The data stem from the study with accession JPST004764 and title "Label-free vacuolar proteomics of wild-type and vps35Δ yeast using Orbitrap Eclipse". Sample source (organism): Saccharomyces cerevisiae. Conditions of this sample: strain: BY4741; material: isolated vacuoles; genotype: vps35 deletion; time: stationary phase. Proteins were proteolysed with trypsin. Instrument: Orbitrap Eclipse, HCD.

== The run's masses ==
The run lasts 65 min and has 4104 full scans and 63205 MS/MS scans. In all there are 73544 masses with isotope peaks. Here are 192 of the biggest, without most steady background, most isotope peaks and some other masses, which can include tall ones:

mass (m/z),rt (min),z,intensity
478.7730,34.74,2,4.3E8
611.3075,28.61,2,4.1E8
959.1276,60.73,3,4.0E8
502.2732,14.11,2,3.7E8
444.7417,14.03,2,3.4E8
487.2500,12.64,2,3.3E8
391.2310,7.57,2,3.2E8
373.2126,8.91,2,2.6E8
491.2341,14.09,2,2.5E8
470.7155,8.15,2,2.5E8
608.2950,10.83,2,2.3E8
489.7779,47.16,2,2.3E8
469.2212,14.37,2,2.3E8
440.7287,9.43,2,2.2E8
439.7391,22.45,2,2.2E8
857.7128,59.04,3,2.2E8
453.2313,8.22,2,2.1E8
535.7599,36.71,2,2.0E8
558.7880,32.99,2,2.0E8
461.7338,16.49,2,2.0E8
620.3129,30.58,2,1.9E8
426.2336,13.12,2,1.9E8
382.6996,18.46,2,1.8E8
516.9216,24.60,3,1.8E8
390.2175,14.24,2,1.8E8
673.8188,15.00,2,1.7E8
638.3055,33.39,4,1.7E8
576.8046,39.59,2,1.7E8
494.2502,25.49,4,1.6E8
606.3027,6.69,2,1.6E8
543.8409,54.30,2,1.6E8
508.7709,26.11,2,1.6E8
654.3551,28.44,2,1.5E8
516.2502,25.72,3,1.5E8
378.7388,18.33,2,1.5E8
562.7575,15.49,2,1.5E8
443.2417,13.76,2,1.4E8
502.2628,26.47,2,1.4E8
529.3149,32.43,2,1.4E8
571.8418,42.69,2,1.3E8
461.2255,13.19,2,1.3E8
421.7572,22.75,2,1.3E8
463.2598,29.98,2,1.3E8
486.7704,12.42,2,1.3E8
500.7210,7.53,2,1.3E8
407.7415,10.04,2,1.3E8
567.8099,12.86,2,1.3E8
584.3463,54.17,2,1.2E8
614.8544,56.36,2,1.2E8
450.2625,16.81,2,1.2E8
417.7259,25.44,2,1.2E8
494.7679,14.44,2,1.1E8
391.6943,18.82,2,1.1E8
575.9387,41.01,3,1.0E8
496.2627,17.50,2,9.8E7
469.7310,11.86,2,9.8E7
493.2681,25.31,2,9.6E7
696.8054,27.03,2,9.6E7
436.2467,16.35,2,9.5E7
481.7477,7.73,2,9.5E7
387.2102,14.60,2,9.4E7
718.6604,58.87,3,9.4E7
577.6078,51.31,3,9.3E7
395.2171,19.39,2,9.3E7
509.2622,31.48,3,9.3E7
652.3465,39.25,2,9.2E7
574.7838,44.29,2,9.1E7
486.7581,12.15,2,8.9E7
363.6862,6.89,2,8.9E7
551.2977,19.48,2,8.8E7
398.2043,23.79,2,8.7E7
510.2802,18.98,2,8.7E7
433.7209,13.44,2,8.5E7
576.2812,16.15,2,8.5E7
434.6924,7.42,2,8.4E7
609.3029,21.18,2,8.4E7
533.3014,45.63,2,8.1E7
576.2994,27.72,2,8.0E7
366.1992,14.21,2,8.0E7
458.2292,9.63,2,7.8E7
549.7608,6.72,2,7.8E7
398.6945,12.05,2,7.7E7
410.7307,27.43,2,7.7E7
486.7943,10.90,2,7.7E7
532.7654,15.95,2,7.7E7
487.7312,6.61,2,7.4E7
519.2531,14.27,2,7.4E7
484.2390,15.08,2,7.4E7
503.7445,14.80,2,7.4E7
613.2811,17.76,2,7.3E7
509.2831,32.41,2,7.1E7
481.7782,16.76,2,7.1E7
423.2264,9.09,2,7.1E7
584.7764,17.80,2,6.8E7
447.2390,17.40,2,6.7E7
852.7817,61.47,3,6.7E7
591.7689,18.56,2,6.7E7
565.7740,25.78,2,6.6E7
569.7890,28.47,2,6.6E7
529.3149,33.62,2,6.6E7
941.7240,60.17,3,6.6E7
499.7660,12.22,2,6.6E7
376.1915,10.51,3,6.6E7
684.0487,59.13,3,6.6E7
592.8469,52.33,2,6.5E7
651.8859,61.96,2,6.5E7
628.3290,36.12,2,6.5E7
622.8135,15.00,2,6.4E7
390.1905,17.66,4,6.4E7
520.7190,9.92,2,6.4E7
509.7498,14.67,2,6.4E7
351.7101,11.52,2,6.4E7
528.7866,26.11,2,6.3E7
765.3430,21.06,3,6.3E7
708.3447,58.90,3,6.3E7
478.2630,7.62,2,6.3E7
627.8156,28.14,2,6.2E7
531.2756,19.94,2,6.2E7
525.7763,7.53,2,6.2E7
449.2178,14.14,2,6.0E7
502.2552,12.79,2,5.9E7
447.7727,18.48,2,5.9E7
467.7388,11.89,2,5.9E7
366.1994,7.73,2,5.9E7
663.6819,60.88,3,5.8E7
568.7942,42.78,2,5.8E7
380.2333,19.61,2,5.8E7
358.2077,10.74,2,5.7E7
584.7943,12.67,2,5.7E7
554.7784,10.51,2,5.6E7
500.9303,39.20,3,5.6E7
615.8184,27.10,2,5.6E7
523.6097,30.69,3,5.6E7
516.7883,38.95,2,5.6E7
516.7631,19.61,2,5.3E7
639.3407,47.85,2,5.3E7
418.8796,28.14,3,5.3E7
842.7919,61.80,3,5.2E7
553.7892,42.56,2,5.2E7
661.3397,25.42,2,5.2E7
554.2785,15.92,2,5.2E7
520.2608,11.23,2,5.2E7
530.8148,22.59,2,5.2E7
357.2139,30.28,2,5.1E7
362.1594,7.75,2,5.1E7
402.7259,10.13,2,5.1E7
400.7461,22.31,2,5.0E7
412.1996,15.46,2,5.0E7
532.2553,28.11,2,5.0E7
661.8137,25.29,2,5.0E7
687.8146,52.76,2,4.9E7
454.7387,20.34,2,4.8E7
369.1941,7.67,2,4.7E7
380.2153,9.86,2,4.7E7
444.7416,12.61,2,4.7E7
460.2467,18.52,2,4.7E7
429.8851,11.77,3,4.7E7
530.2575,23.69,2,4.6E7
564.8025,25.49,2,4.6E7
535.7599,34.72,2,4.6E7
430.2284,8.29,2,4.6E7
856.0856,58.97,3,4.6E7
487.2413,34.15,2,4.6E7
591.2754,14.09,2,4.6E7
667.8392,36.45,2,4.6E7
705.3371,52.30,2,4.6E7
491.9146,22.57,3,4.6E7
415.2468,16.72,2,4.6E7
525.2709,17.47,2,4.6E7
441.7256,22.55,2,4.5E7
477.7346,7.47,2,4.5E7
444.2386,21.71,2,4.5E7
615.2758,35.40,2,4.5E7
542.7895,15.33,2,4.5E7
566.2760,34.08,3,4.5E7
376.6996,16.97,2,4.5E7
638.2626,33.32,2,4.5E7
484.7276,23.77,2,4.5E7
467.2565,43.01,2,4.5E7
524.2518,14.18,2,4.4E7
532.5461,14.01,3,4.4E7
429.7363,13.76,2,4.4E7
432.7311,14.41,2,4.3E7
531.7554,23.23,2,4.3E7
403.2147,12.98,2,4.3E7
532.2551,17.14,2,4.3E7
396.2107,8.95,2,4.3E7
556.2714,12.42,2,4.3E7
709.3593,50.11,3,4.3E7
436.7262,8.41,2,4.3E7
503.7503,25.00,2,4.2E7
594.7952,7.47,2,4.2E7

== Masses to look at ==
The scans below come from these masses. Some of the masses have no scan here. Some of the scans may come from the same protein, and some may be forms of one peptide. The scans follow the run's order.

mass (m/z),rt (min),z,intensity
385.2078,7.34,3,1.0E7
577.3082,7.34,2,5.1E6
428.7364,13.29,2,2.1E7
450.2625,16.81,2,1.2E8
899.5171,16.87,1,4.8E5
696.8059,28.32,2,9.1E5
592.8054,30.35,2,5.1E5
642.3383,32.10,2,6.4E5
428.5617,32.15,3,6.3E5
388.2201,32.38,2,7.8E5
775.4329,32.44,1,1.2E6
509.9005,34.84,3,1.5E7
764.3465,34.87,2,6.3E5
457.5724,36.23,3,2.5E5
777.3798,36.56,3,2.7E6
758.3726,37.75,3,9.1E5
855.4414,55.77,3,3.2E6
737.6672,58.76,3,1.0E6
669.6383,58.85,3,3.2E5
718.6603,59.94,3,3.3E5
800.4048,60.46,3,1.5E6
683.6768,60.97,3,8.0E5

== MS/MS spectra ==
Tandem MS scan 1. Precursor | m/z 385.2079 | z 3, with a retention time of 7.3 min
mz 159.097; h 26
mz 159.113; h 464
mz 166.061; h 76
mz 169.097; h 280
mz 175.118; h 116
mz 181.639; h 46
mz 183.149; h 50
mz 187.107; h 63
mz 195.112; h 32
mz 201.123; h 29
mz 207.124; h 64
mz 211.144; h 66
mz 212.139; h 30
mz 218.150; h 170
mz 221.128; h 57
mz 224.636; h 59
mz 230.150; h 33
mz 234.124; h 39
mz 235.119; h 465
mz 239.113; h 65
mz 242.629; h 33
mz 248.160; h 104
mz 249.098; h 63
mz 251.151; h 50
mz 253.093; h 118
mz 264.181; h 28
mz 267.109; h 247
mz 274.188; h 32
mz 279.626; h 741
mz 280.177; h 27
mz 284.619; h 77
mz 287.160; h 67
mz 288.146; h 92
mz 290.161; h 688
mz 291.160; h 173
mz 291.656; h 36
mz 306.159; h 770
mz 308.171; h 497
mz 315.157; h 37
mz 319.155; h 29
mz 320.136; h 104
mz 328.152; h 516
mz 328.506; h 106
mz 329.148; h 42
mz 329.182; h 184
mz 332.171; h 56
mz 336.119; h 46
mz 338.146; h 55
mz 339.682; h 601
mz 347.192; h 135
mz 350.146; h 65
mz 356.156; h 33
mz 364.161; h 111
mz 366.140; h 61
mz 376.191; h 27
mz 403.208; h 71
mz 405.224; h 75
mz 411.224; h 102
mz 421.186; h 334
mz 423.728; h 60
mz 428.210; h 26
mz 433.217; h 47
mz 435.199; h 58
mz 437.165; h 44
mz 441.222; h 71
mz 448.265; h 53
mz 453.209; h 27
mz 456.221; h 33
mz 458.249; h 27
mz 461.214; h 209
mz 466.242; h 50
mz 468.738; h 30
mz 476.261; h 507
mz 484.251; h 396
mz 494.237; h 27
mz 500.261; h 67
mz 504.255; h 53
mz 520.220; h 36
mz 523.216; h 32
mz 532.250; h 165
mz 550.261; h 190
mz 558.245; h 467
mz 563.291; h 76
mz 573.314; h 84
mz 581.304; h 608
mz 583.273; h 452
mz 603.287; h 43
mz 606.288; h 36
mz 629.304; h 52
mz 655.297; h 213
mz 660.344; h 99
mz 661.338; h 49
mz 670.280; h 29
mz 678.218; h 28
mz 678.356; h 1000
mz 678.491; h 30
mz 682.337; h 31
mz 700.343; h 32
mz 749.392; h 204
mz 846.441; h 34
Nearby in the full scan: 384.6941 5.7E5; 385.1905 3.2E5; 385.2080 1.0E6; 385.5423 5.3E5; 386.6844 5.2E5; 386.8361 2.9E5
Peak labels: 678.36 (y6); 290.16 (b3-18); 581.30 (y5); 339.68 (y6(2+)); 476.26 (b5); 308.17 (b3); 235.12 (internal HP); 484.25 (y4); 169.10 (internal PA); 267.11 (internal HE); 461.21 (internal PPHE); 749.39 (y7); 329.18 (y3-18); 218.15 (y2); 532.25 (internal PPHEA); 347.19 (y3); 364.16 (internal PHE); 328.51 (y9(3+)); 320.14 (internal HEA-18); 660.34 (y6-18); 573.31 (b6); 563.29 (y5-18); 405.22 (b4); 403.21 (internal HPAP); 287.16 (b6(2+)); 500.26 (internal PAPPH); 239.11 (internal HE-28); 207.12 (internal HP-28); 249.10 (internal HE-18); 423.73 (y8(2+)); 435.20 (internal PHEA); 332.17 (internal PPH); 338.15 (internal HEA); 448.27 (a5); 504.26 (b10(2+)); 629.30 (internal PAPPHE); 251.15 (internal LH); 466.24 (y4-18); 846.44 (y8); 242.63 (y4(2+)); 195.11 (internal PP); 468.74 (b9(2+)); 201.12 (y2-17); 280.18 (a3); 458.25 (b5-18)
ID: GLHPAPPHEAK (very high)

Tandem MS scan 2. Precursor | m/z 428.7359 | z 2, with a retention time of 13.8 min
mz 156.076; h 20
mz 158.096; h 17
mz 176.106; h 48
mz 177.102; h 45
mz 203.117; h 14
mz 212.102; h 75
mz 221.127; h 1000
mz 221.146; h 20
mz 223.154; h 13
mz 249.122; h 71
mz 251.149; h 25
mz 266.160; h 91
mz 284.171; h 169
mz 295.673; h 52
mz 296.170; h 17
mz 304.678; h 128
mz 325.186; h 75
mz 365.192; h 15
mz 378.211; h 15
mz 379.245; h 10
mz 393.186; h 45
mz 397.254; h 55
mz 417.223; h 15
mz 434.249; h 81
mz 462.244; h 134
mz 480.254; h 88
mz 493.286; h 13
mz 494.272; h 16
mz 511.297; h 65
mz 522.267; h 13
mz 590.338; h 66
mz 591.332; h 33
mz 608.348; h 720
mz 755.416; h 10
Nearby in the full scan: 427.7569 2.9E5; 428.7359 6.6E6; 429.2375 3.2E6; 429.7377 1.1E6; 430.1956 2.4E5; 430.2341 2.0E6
Peak labels: 221.13 (a2); 608.35 (y5); 284.17 (y2); 462.24 (internal PNIH); 304.68 (y5(2+)); 266.16 (y2-18); 212.10 (internal PN); 325.19 (internal PNI); 249.12 (b2); 511.30 (y4); 397.25 (y3); 251.15 (internal IH); 494.27 (y4-17); 365.19 (internal NIH); 378.21 (y6(2+)); 493.29 (y4-18); 223.15 (internal IH-28); 379.25 (y3-18); 755.42 (y6)
ID: TFPNIHK (very high)

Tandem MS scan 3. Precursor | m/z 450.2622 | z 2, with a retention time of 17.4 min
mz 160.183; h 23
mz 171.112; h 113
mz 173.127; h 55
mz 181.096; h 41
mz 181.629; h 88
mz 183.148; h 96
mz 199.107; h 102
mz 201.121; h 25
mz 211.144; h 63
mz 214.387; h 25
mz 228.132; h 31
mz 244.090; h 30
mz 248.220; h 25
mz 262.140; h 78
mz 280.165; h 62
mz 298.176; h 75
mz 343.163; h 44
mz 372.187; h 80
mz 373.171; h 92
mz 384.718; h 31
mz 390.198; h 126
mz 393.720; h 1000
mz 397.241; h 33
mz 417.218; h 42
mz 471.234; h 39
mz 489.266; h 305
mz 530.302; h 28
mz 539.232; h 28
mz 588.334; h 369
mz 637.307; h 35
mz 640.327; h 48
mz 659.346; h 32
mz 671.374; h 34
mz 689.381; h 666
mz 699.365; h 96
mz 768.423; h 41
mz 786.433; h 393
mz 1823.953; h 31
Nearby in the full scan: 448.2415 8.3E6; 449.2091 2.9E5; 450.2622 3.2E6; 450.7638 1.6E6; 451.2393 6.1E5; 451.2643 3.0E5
Peak labels: 393.72 (y7(2+)); 689.38 (y6); 786.43 (y7); 588.33 (y5); 489.27 (y4); 390.20 (y3); 171.11 (internal PT-28); 199.11 (internal PT); 183.15 (a2); 373.17 (y3-17); 372.19 (y3-18); 262.14 (y2); 298.18 (internal PTV); 211.14 (b2); 280.17 (internal PTV-18); 173.13 (internal TV-28); 640.33 (internal PTVVQD); 343.16 (internal VQD); 768.42 (y7-18); 181.10 (internal PT-18); 671.37 (y6-18); 397.24 (internal PTVV); 384.72 (y7-18(2+)); 228.13 (internal VQ); 244.09 (internal QD); 201.12 (internal TV)
ID: IPTVVQDK (very high)

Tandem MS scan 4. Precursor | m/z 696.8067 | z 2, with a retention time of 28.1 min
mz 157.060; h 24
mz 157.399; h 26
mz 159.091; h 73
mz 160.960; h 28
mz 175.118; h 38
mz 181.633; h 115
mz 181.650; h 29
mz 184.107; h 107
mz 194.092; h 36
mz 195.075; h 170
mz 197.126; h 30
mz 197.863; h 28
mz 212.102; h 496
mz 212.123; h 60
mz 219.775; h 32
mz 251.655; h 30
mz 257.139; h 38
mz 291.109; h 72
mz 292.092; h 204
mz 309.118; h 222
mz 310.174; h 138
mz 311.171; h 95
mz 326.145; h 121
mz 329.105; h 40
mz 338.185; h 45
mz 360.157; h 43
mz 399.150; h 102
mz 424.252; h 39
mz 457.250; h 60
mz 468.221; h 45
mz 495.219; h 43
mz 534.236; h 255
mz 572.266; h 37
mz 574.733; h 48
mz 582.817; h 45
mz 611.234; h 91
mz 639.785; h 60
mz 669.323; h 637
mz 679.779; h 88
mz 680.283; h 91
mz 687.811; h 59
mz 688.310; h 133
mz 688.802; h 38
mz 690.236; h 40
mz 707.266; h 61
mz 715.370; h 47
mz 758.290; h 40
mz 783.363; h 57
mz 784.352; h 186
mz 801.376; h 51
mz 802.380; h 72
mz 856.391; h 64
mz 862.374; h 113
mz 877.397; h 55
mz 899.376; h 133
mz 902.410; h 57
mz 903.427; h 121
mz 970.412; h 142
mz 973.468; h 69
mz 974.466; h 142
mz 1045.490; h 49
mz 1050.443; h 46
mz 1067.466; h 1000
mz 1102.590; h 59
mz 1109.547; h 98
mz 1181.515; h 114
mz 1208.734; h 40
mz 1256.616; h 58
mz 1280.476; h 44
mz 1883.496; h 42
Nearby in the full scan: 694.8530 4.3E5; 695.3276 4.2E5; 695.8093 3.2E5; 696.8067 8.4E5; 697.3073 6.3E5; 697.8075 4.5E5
Peak labels: 1067.47 (y9); 669.32 (y5); 212.10 (b2); 534.24 (y9(2+)); 309.12 (b3-17); 784.35 (y6); 195.08 (b2-17); 970.41 (y8); 310.17 (y2); 899.38 (y7); 326.15 (b3); 1181.52 (y10); 184.11 (a2); 399.15 (internal PADD); 611.23 (internal PADDPD); 707.27 (b7-17); 457.25 (y3); 639.79 (y11(2+)); 1050.44 (y9-17); 495.22 (internal PNPAD); 360.16 (internal PDF); 572.27 (y4); 194.09 (b2-18)
ID: NPNPADDPDFYK (very high)

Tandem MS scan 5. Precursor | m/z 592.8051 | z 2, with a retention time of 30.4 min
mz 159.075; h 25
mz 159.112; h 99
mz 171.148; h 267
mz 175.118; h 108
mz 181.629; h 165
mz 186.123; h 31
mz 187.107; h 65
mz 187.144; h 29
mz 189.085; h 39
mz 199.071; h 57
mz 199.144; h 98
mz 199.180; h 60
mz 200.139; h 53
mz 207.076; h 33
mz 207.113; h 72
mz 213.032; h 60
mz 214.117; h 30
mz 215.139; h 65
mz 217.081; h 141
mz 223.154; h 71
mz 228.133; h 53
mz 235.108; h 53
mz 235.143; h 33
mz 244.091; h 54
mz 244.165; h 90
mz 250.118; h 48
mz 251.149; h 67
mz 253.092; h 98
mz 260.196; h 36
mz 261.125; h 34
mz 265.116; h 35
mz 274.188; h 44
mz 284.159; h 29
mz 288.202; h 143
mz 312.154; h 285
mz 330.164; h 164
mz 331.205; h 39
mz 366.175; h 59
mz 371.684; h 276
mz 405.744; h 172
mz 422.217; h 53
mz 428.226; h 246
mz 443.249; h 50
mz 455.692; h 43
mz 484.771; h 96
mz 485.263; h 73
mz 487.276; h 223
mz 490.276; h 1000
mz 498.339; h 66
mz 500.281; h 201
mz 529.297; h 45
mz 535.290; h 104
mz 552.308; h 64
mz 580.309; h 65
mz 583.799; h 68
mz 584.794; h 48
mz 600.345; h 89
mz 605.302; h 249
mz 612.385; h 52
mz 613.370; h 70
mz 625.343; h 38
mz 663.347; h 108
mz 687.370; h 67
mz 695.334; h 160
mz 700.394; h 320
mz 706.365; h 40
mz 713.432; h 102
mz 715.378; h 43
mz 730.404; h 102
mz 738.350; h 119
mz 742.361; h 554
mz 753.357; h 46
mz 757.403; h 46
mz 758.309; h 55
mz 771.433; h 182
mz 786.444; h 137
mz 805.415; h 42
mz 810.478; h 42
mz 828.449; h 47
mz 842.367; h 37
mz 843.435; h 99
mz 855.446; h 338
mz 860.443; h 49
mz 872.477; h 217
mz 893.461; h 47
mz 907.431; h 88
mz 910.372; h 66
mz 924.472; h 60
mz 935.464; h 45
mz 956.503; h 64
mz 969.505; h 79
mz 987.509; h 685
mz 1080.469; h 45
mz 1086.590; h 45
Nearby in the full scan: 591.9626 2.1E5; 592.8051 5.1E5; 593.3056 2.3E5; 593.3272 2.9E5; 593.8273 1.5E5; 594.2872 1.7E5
Peak labels: 490.28 (y4); 742.36 (y6); 855.45 (y7); 312.15 (b3-18); 371.68 (y6(2+)); 605.30 (y5); 428.23 (y7(2+)); 330.16 (b3); 695.33 (b6); 217.08 (b2); 175.12 (y1); 535.29 (y9(2+)); 484.77 (y8(2+)); 583.80 (parent-18(2+)); 580.31 (b5); 366.18 (internal LHD); 199.07 (b2-18); 443.25 (b4); 189.09 (a2)
ID: DTILHDPAFR (very high)

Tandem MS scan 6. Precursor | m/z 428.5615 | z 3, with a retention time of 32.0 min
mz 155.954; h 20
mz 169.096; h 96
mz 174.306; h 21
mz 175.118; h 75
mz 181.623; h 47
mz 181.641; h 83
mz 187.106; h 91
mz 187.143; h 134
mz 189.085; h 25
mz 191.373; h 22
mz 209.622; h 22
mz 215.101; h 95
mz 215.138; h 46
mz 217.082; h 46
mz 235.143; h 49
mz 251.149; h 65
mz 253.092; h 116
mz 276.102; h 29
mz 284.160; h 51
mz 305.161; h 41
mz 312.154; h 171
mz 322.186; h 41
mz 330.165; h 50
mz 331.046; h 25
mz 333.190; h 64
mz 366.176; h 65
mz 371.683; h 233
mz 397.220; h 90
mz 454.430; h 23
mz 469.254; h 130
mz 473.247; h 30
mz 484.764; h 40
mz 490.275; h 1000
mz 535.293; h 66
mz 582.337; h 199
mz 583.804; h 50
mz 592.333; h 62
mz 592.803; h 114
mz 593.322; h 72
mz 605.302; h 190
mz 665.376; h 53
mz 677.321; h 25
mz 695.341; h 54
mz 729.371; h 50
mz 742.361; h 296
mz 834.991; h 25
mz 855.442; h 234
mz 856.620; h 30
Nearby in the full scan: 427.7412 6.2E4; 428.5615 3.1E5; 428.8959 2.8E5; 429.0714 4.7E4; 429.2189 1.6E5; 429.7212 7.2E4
Compared with scan 5, the neutral mass is about 99.07 Da heavier. Recurring here: scan 5's y1, y4, y5, y6, y6(2+), y7, y8(2+) and y9(2+).
Peak labels: 490.28 (y4); 742.36 (y6); 855.44 (y7); 371.68 (y6(2+)); 605.30 (y5); 312.15 (internal DTI-18); 187.14 (internal TI-28); 253.09 (internal HD); 592.80 (y10(2+)); 169.10 (internal PA); 215.10 (b2); 187.11 (a2); 175.12 (y1); 535.29 (y9(2+)); 366.18 (internal LHD); 251.15 (internal LH); 330.17 (internal DTI); 583.80 (y10-18(2+)); 217.08 (internal DT); 215.14 (internal TI); 305.16 (y2-17); 322.19 (y2); 484.76 (y8(2+)); 473.25 (y4-17); 189.09 (internal DT-28)
ID: VDTILHDPAFR (very high)

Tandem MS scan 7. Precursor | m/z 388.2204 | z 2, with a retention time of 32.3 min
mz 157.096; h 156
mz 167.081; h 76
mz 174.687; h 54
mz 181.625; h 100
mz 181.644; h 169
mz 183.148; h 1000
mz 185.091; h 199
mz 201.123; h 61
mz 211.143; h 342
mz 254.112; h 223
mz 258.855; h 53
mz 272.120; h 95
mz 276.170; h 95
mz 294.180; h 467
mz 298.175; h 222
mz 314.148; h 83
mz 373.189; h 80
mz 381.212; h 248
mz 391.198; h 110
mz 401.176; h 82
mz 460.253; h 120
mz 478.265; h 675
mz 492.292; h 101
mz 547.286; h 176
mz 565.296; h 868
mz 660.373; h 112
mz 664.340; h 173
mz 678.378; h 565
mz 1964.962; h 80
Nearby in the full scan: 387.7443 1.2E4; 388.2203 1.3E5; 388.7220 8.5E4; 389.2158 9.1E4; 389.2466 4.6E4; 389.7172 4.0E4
Peak labels: 183.15 (a2); 565.30 (y5); 478.27 (y4); 678.38 (y6); 294.18 (y2); 211.14 (b2); 381.21 (y3); 298.18 (b3); 185.09 (internal SP); 547.29 (y5-18); 157.10 (internal SP-28); 460.25 (y4-18); 660.37 (y6-18); 276.17 (y2-18); 167.08 (internal SP-18); 201.12 (internal LS)
ID: PLSPSFK (very high)

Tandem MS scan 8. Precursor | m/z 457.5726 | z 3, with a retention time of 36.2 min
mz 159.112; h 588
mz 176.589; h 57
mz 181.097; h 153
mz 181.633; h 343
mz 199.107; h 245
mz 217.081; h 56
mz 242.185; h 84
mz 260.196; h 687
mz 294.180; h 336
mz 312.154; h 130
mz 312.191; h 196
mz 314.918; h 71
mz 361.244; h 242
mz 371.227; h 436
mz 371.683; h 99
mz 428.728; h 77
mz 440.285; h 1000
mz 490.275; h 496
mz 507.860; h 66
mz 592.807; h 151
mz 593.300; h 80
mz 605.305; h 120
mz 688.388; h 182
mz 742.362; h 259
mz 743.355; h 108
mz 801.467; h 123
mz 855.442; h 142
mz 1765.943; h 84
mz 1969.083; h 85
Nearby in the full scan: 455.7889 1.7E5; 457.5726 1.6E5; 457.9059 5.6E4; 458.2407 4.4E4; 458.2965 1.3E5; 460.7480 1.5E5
Against scan 6, the neutral mass is about 87.03 Da heavier. Recurring here: that scan's y4, y5, y6, y6(2+), y7 and y10(2+).
Peak labels: 159.11 (a2); 490.28 (y4); 742.36 (y6); 592.81 (y10(2+)); 855.44 (y7); 605.31 (y5); 371.68 (y6(2+))
ID: SVDTILHDPAFR (high)

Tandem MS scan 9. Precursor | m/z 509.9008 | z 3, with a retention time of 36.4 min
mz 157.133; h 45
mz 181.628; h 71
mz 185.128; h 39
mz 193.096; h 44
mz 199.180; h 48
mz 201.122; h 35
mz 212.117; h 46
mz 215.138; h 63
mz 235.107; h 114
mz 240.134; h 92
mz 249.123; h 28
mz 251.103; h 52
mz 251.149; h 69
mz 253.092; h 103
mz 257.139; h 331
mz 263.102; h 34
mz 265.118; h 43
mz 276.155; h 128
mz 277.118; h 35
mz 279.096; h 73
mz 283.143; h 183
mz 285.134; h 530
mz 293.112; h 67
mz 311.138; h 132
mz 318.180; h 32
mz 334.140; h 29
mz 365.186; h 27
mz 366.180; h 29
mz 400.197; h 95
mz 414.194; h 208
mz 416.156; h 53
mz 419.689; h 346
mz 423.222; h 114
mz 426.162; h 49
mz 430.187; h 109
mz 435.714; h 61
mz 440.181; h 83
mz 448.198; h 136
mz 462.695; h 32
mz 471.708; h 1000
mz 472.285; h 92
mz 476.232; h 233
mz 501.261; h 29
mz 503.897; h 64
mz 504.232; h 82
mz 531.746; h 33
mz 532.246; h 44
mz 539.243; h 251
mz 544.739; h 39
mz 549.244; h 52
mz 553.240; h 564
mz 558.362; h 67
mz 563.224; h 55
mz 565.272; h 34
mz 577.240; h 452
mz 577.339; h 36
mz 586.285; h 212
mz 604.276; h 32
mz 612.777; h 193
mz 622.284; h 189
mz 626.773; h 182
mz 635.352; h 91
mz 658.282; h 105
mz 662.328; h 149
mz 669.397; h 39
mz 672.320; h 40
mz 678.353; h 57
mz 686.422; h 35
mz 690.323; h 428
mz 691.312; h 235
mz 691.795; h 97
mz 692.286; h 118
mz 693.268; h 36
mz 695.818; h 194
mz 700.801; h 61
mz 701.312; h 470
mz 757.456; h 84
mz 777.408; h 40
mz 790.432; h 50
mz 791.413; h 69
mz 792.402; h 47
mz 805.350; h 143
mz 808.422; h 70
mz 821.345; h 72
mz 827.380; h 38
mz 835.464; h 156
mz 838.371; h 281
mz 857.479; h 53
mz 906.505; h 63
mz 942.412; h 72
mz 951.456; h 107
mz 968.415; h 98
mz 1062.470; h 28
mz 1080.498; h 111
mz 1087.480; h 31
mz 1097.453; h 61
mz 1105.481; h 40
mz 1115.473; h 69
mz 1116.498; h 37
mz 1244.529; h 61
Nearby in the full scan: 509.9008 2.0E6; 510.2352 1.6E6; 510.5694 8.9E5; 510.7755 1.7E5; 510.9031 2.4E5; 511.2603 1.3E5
Peak labels: 471.71 (b7(2+)); 553.24 (b8(2+)); 285.13 (b2); 701.31 (y5); 577.24 (b4); 690.32 (b5); 419.69 (y6(2+)); 257.14 (a2); 838.37 (y6); 476.23 (y7(2+)); 586.29 (y4); 414.19 (b6(2+)); 695.82 (y10(2+)); 622.28 (y9(2+)); 283.14 (internal FY-28); 626.77 (b9(2+)); 662.33 (a5); 448.20 (b3); 311.14 (internal FY); 276.16 (y2); 423.22 (y3); 1080.50 (y8); 430.19 (b3-18); 951.46 (y7); 253.09 (internal HD); 440.18 (internal FYE); 504.23 (parent-18(3+) iso1); 279.10 (internal DY); 821.35 (y6-17); 942.41 (b7); 251.15 (internal LH); 293.11 (internal YE); 503.90 (parent-18(3+)); 563.22 (internal HDYF); 416.16 (internal HDY); 251.10 (internal DY-28); 549.24 (a4); 426.16 (internal DYF); 212.12 (y3(2+)); 265.12 (internal YE-28); 672.32 (b5-18); 1105.48 (b8); 827.38 (b6); 277.12 (internal FE); 531.75 (y8-18(2+)); 249.12 (internal FE-28)
ID: HFYELHDYFEK (very high)
Probable second peptide in the scan: DFAQGIQLK, charge 2, m/z 510.28; its peaks: 263.10 (b2); 334.14 (b3); 558.36 (y5); 686.42 (y6); 757.46 (y7)

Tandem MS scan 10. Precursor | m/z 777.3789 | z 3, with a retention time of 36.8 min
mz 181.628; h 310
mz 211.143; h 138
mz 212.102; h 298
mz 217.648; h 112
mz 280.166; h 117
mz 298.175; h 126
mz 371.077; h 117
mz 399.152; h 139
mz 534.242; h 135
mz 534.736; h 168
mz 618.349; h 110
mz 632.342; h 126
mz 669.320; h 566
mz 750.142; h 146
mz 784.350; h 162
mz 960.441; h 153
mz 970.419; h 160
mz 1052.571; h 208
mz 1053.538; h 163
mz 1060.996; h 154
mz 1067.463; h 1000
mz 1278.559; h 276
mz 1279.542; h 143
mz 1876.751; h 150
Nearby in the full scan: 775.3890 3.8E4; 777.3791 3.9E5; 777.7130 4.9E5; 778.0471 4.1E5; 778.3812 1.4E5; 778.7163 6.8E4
Peak labels: 1067.46 (y9); 669.32 (y5); 212.10 (internal NP); 1278.56 (y11); 1052.57 (b9); 784.35 (y6); 970.42 (y8); 960.44 (y16(2+)); 399.15 (internal PADD); 211.14 (b2); 534.24 (y9(2+)); 298.18 (internal PTV); 632.34 (b11(2+)); 280.17 (internal PTV-18)
ID: IPTVVQDK[Carbamidomethyl]NPNPADDPDFYK (low)

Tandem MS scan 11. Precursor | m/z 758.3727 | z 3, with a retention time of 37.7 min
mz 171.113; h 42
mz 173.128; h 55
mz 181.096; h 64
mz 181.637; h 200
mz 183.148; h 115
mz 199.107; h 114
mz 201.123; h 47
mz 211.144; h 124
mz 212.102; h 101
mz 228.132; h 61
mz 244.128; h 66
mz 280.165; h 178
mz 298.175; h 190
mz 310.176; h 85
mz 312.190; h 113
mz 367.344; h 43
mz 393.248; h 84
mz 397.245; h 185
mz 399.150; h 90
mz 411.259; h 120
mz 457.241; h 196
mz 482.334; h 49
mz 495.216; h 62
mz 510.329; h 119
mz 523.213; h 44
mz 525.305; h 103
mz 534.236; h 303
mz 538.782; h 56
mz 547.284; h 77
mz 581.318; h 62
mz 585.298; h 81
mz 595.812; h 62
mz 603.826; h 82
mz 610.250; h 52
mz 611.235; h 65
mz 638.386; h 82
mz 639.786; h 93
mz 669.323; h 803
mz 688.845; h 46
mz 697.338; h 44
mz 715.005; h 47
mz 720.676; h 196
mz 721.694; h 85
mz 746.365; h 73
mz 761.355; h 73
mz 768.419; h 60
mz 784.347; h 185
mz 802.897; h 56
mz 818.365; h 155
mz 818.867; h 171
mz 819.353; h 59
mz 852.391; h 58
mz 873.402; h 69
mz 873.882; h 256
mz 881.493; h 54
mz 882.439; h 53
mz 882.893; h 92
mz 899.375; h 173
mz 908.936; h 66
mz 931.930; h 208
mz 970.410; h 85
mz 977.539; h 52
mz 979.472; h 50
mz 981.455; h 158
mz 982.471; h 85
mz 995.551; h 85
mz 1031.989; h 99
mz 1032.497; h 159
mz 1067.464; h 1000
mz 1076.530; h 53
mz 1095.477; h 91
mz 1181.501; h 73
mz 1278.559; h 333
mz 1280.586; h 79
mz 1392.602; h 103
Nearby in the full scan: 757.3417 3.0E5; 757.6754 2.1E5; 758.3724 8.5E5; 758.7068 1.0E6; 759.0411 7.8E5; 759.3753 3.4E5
Against scan 4, the neutral mass is about 880.50 Da heavier. The peaks in common include scan 4's y5, y6, y7, y8, y9, y9(2+), y10 and y11(2+).
Peak labels: 1067.46 (y9); 669.32 (y5); 1278.56 (y11); 534.24 (y9(2+)); 873.88 (y15-17(2+)); 931.93 (y16(2+)); 457.24 (y3); 720.68 (y19(3+)); 298.18 (internal PTV); 397.25 (internal PTVV); 784.35 (y6); 280.17 (internal PTV-18); 899.38 (y7); 818.87 (y14(2+) iso1); 1032.50 (y18(2+) iso1); 981.46 (y17(2+)); 818.37 (y14(2+)); 211.14 (b2); 411.26 (b4); 510.33 (b5); 183.15 (a2); 199.11 (internal PT); 312.19 (b3); 1392.60 (y12); 525.31 (internal PTVVQ); 212.10 (internal NP); 1031.99 (y18(2+)); 639.79 (y11(2+)); 399.15 (internal PADD); 982.47 (b18(2+)); 995.55 (b9); 970.41 (y8); 310.18 (y2); 393.25 (b4-18); 638.39 (b6); 603.83 (b11(2+)); 1181.50 (y10); 908.94 (b17(2+)); 244.13 (internal DK); 181.10 (internal PT-18); 495.22 (internal PNPAD); 228.13 (internal VQ); 802.90 (b15(2+)); 173.13 (internal TV-28); 977.54 (b9-18); 482.33 (a5); 201.12 (internal TV); 523.21 (internal PDFY); 171.11 (internal PT-28)
ID: IPTVVQDKNPNPADDPDFYK (very high)

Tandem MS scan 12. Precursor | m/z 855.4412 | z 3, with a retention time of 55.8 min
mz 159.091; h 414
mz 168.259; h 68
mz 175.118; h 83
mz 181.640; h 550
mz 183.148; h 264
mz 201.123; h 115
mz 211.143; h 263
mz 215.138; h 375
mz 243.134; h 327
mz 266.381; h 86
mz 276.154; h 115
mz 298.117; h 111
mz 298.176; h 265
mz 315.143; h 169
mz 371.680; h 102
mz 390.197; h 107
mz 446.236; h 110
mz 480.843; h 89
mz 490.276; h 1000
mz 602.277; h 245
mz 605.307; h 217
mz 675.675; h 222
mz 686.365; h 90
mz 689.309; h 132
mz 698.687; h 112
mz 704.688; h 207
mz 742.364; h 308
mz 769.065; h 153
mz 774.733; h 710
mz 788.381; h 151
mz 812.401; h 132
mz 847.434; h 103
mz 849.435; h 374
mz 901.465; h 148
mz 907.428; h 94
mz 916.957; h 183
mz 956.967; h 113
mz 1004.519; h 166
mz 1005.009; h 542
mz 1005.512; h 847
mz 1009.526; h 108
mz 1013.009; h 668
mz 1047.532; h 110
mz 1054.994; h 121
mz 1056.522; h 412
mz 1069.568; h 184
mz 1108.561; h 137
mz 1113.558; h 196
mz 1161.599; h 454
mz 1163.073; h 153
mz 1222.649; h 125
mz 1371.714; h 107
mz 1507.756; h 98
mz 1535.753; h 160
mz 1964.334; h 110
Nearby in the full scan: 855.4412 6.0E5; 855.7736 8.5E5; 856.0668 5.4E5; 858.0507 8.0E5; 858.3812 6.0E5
Peak labels: 490.28 (y4); 774.73 (y20(3+)); 1013.01 (y17(2+)); 1161.60 (y20(2+)); 1056.52 (y18(2+)); 215.14 (a2); 849.44 (parent-18(3+)); 243.13 (b2); 742.36 (y6); 298.18 (internal PLS); 605.31 (y5); 1113.56 (b20-17(2+)); 1069.57 (y9); 1047.53 (y18-18(2+)); 847.43 (y14(2+)); 371.68 (y6(2+)); 1507.76 (y13); 175.12 (y1)
ID: IEPLSPSFK[Carboxymethyl]HSVDTILHDPAFR (low)

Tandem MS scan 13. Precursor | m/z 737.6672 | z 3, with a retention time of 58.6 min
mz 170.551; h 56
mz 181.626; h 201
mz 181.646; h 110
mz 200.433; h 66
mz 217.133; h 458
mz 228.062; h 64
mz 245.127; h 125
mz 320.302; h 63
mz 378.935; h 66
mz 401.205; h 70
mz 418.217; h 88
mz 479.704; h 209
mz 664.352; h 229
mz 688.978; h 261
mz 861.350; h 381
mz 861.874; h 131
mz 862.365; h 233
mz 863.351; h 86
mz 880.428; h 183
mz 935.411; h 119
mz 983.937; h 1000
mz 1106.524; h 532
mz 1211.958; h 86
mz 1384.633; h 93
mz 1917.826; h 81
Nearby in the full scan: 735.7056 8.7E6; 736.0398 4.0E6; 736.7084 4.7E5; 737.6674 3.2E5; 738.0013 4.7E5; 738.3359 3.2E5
Peak labels: 983.94 (y16(2+)); 1106.52 (y9); 217.13 (a2); 664.35 (y5); 880.43 (y7); 861.87 (y14(2+)); 245.13 (b2); 935.41 (y15(2+)); 1384.63 (y11); 418.22 (y3)
ID: FPPFSGH[Carbamidomethyl]YDPETDFVWGR (very low); else FPPFSGHYD[Carbamidomethyl]PETDFVWGR (very low)

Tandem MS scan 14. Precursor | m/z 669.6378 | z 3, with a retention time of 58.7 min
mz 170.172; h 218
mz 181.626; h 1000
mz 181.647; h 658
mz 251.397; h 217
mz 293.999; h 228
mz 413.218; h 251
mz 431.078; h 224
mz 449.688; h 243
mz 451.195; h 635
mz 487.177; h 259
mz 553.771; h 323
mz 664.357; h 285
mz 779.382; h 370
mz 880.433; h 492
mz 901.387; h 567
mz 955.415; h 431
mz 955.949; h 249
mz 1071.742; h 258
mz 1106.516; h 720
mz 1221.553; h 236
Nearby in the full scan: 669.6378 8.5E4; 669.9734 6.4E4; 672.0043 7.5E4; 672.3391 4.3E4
Peak labels: 1106.52 (y9); 451.20 (b8(2+)); 901.39 (b8); 880.43 (y7); 955.42 (y16(2+)); 779.38 (y6); 553.77 (y9(2+)); 664.36 (y5); 1221.55 (y10)
ID: PPFSGHYDPETDFVWGR (high)

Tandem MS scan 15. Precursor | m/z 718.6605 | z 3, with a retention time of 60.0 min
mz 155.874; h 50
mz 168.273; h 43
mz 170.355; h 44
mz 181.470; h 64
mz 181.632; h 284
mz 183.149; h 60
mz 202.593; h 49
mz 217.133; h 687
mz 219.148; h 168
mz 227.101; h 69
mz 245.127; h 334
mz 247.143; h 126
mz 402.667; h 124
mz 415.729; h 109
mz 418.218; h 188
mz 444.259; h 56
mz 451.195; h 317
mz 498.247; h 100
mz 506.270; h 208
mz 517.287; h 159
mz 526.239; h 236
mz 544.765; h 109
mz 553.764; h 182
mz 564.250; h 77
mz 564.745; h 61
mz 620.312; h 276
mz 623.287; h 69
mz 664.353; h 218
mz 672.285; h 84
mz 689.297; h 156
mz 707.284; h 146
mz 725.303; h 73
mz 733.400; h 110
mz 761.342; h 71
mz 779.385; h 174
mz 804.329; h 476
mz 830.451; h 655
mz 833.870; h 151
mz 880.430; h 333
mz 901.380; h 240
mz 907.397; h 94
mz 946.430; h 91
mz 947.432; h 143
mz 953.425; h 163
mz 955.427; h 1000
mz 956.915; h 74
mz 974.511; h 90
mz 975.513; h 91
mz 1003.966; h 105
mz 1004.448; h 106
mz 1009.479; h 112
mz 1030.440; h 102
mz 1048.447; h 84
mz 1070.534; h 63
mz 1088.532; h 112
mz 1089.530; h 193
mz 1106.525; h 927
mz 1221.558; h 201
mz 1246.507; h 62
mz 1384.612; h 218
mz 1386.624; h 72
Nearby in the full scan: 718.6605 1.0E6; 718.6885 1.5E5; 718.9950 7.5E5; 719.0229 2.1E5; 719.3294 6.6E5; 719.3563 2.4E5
Relative to scan 14, the neutral mass is about 147.07 Da heavier. Recurring here: scan 14's y5, y6, y7, y9, y9(2+), y10 and y16(2+). Moved by the same mass: scan 14's b8 to 1048.45 (b9 here).
Peak labels: 955.43 (y16(2+)); 1106.53 (y9); 217.13 (a2); 245.13 (b2); 880.43 (y7); 526.24 (internal PFSGH); 664.35 (y5); 1384.61 (y11); 1221.56 (y10); 418.22 (y3); 553.76 (y9(2+)); 779.39 (y6); 219.15 (internal FV-28); 517.29 (y4); 247.14 (internal FV); 1009.48 (y8); 1088.53 (y9-18); 544.77 (y9-18(2+)); 1003.97 (y17(2+)); 1030.44 (b9-18); 946.43 (y16-18(2+)); 1048.45 (b9); 564.25 (b10-18(2+)); 761.34 (y12(2+)); 227.10 (internal PE)
ID: FPPFSGHYDPETDFVWGR (very high)

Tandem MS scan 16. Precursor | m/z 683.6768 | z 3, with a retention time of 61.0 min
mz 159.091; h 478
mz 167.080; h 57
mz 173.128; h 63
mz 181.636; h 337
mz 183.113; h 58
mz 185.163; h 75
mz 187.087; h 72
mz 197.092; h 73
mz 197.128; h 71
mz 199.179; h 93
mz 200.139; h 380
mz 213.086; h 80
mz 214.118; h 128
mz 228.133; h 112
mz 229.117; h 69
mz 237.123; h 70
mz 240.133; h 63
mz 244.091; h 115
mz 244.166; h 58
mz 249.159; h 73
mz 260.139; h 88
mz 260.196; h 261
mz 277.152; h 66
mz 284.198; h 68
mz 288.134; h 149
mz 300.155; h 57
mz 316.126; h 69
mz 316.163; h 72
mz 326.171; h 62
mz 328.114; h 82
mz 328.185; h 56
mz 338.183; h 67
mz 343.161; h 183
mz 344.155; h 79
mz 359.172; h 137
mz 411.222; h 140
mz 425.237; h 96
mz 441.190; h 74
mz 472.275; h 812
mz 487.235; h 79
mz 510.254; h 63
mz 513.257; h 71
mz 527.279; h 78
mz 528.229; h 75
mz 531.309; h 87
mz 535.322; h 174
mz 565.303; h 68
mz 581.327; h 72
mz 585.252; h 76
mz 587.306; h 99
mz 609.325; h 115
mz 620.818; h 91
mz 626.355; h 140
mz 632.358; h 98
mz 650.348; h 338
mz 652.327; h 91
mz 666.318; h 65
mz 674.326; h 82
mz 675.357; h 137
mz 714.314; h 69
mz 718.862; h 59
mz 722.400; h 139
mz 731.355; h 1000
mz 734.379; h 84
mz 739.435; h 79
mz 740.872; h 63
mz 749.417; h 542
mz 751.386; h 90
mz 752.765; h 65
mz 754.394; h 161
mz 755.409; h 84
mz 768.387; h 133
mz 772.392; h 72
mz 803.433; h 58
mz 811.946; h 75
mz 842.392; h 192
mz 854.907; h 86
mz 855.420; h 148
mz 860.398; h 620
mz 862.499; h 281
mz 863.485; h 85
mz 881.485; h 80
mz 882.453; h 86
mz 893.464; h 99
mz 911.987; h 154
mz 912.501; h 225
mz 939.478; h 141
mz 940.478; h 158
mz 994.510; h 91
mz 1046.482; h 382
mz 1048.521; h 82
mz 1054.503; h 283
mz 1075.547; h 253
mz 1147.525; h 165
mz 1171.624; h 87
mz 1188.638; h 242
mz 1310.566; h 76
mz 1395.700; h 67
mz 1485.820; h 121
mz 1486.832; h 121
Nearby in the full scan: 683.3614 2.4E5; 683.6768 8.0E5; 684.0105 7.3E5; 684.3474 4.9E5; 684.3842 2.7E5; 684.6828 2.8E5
Peak labels: 731.36 (y7); 472.28 (y4); 860.40 (y8); 159.09 (immonium W); 1046.48 (y9); 260.20 (y2); 842.39 (y8-18); 343.16 (b3); 1147.53 (y10); 626.36 (b6); 722.40 (b7-17); 214.12 (b2); 609.33 (b6-17); 587.31 (y5); 1171.62 (b10-18); 674.33 (y6); 328.11 (internal DPD); 739.44 (b7); 197.09 (b2-17); 284.20 (internal LGL); 326.17 (internal PDL); 300.16 (internal ELG)
ID: VNELGLLYTWEGSDPDLK (very high)

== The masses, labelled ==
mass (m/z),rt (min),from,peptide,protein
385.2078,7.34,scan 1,GLHPAPPHEAK,CPS1
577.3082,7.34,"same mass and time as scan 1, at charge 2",GLHPAPPHEAK,CPS1
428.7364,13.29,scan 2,TFPNIHK,CPS1
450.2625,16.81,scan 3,IPTVVQDK,CPS1
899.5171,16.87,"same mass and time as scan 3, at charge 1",IPTVVQDK,CPS1
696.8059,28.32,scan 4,NPNPADDPDFYK,CPS1
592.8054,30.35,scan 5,DTILHDPAFR,CPS1
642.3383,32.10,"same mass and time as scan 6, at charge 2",VDTILHDPAFR,CPS1
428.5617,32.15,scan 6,VDTILHDPAFR,CPS1
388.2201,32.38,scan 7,PLSPSFK,CPS1
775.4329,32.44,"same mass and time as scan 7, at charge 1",PLSPSFK,CPS1
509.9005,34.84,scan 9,HFYELHDYFEK,CPS1
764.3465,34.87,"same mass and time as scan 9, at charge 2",HFYELHDYFEK,CPS1
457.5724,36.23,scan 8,SVDTILHDPAFR,CPS1
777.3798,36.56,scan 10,IPTVVQDK[Carbamidomethyl]NPNPADDPDFYK (only a guess),"CPS1, if the peptide is right"
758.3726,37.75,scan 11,IPTVVQDKNPNPADDPDFYK,CPS1
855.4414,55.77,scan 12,IEPLSPSFK[Carboxymethyl]HSVDTILHDPAFR (only a guess),"CPS1, if the peptide is right"
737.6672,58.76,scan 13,FPPFSGH[Carbamidomethyl]YDPETDFVWGR (only a guess),"CPS1, if the peptide is right"
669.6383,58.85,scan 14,PPFSGHYDPETDFVWGR,CPS1
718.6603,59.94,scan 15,FPPFSGHYDPETDFVWGR,CPS1
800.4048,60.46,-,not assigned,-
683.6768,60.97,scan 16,VNELGLLYTWEGSDPDLK,CPS1

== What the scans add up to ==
- Scans 1, 2, 3, 4, 5, 6, 7, 8, 9, 11, 14, 15 and 16: 13 peptides of Carboxypeptidase S (CPS1, P27614). These scans cover residues 39-49, 68-74, 76-87, 100-137, 144-161 and 184-201 of its 576 residues. Scans 10, 12 and 13 may belong here too.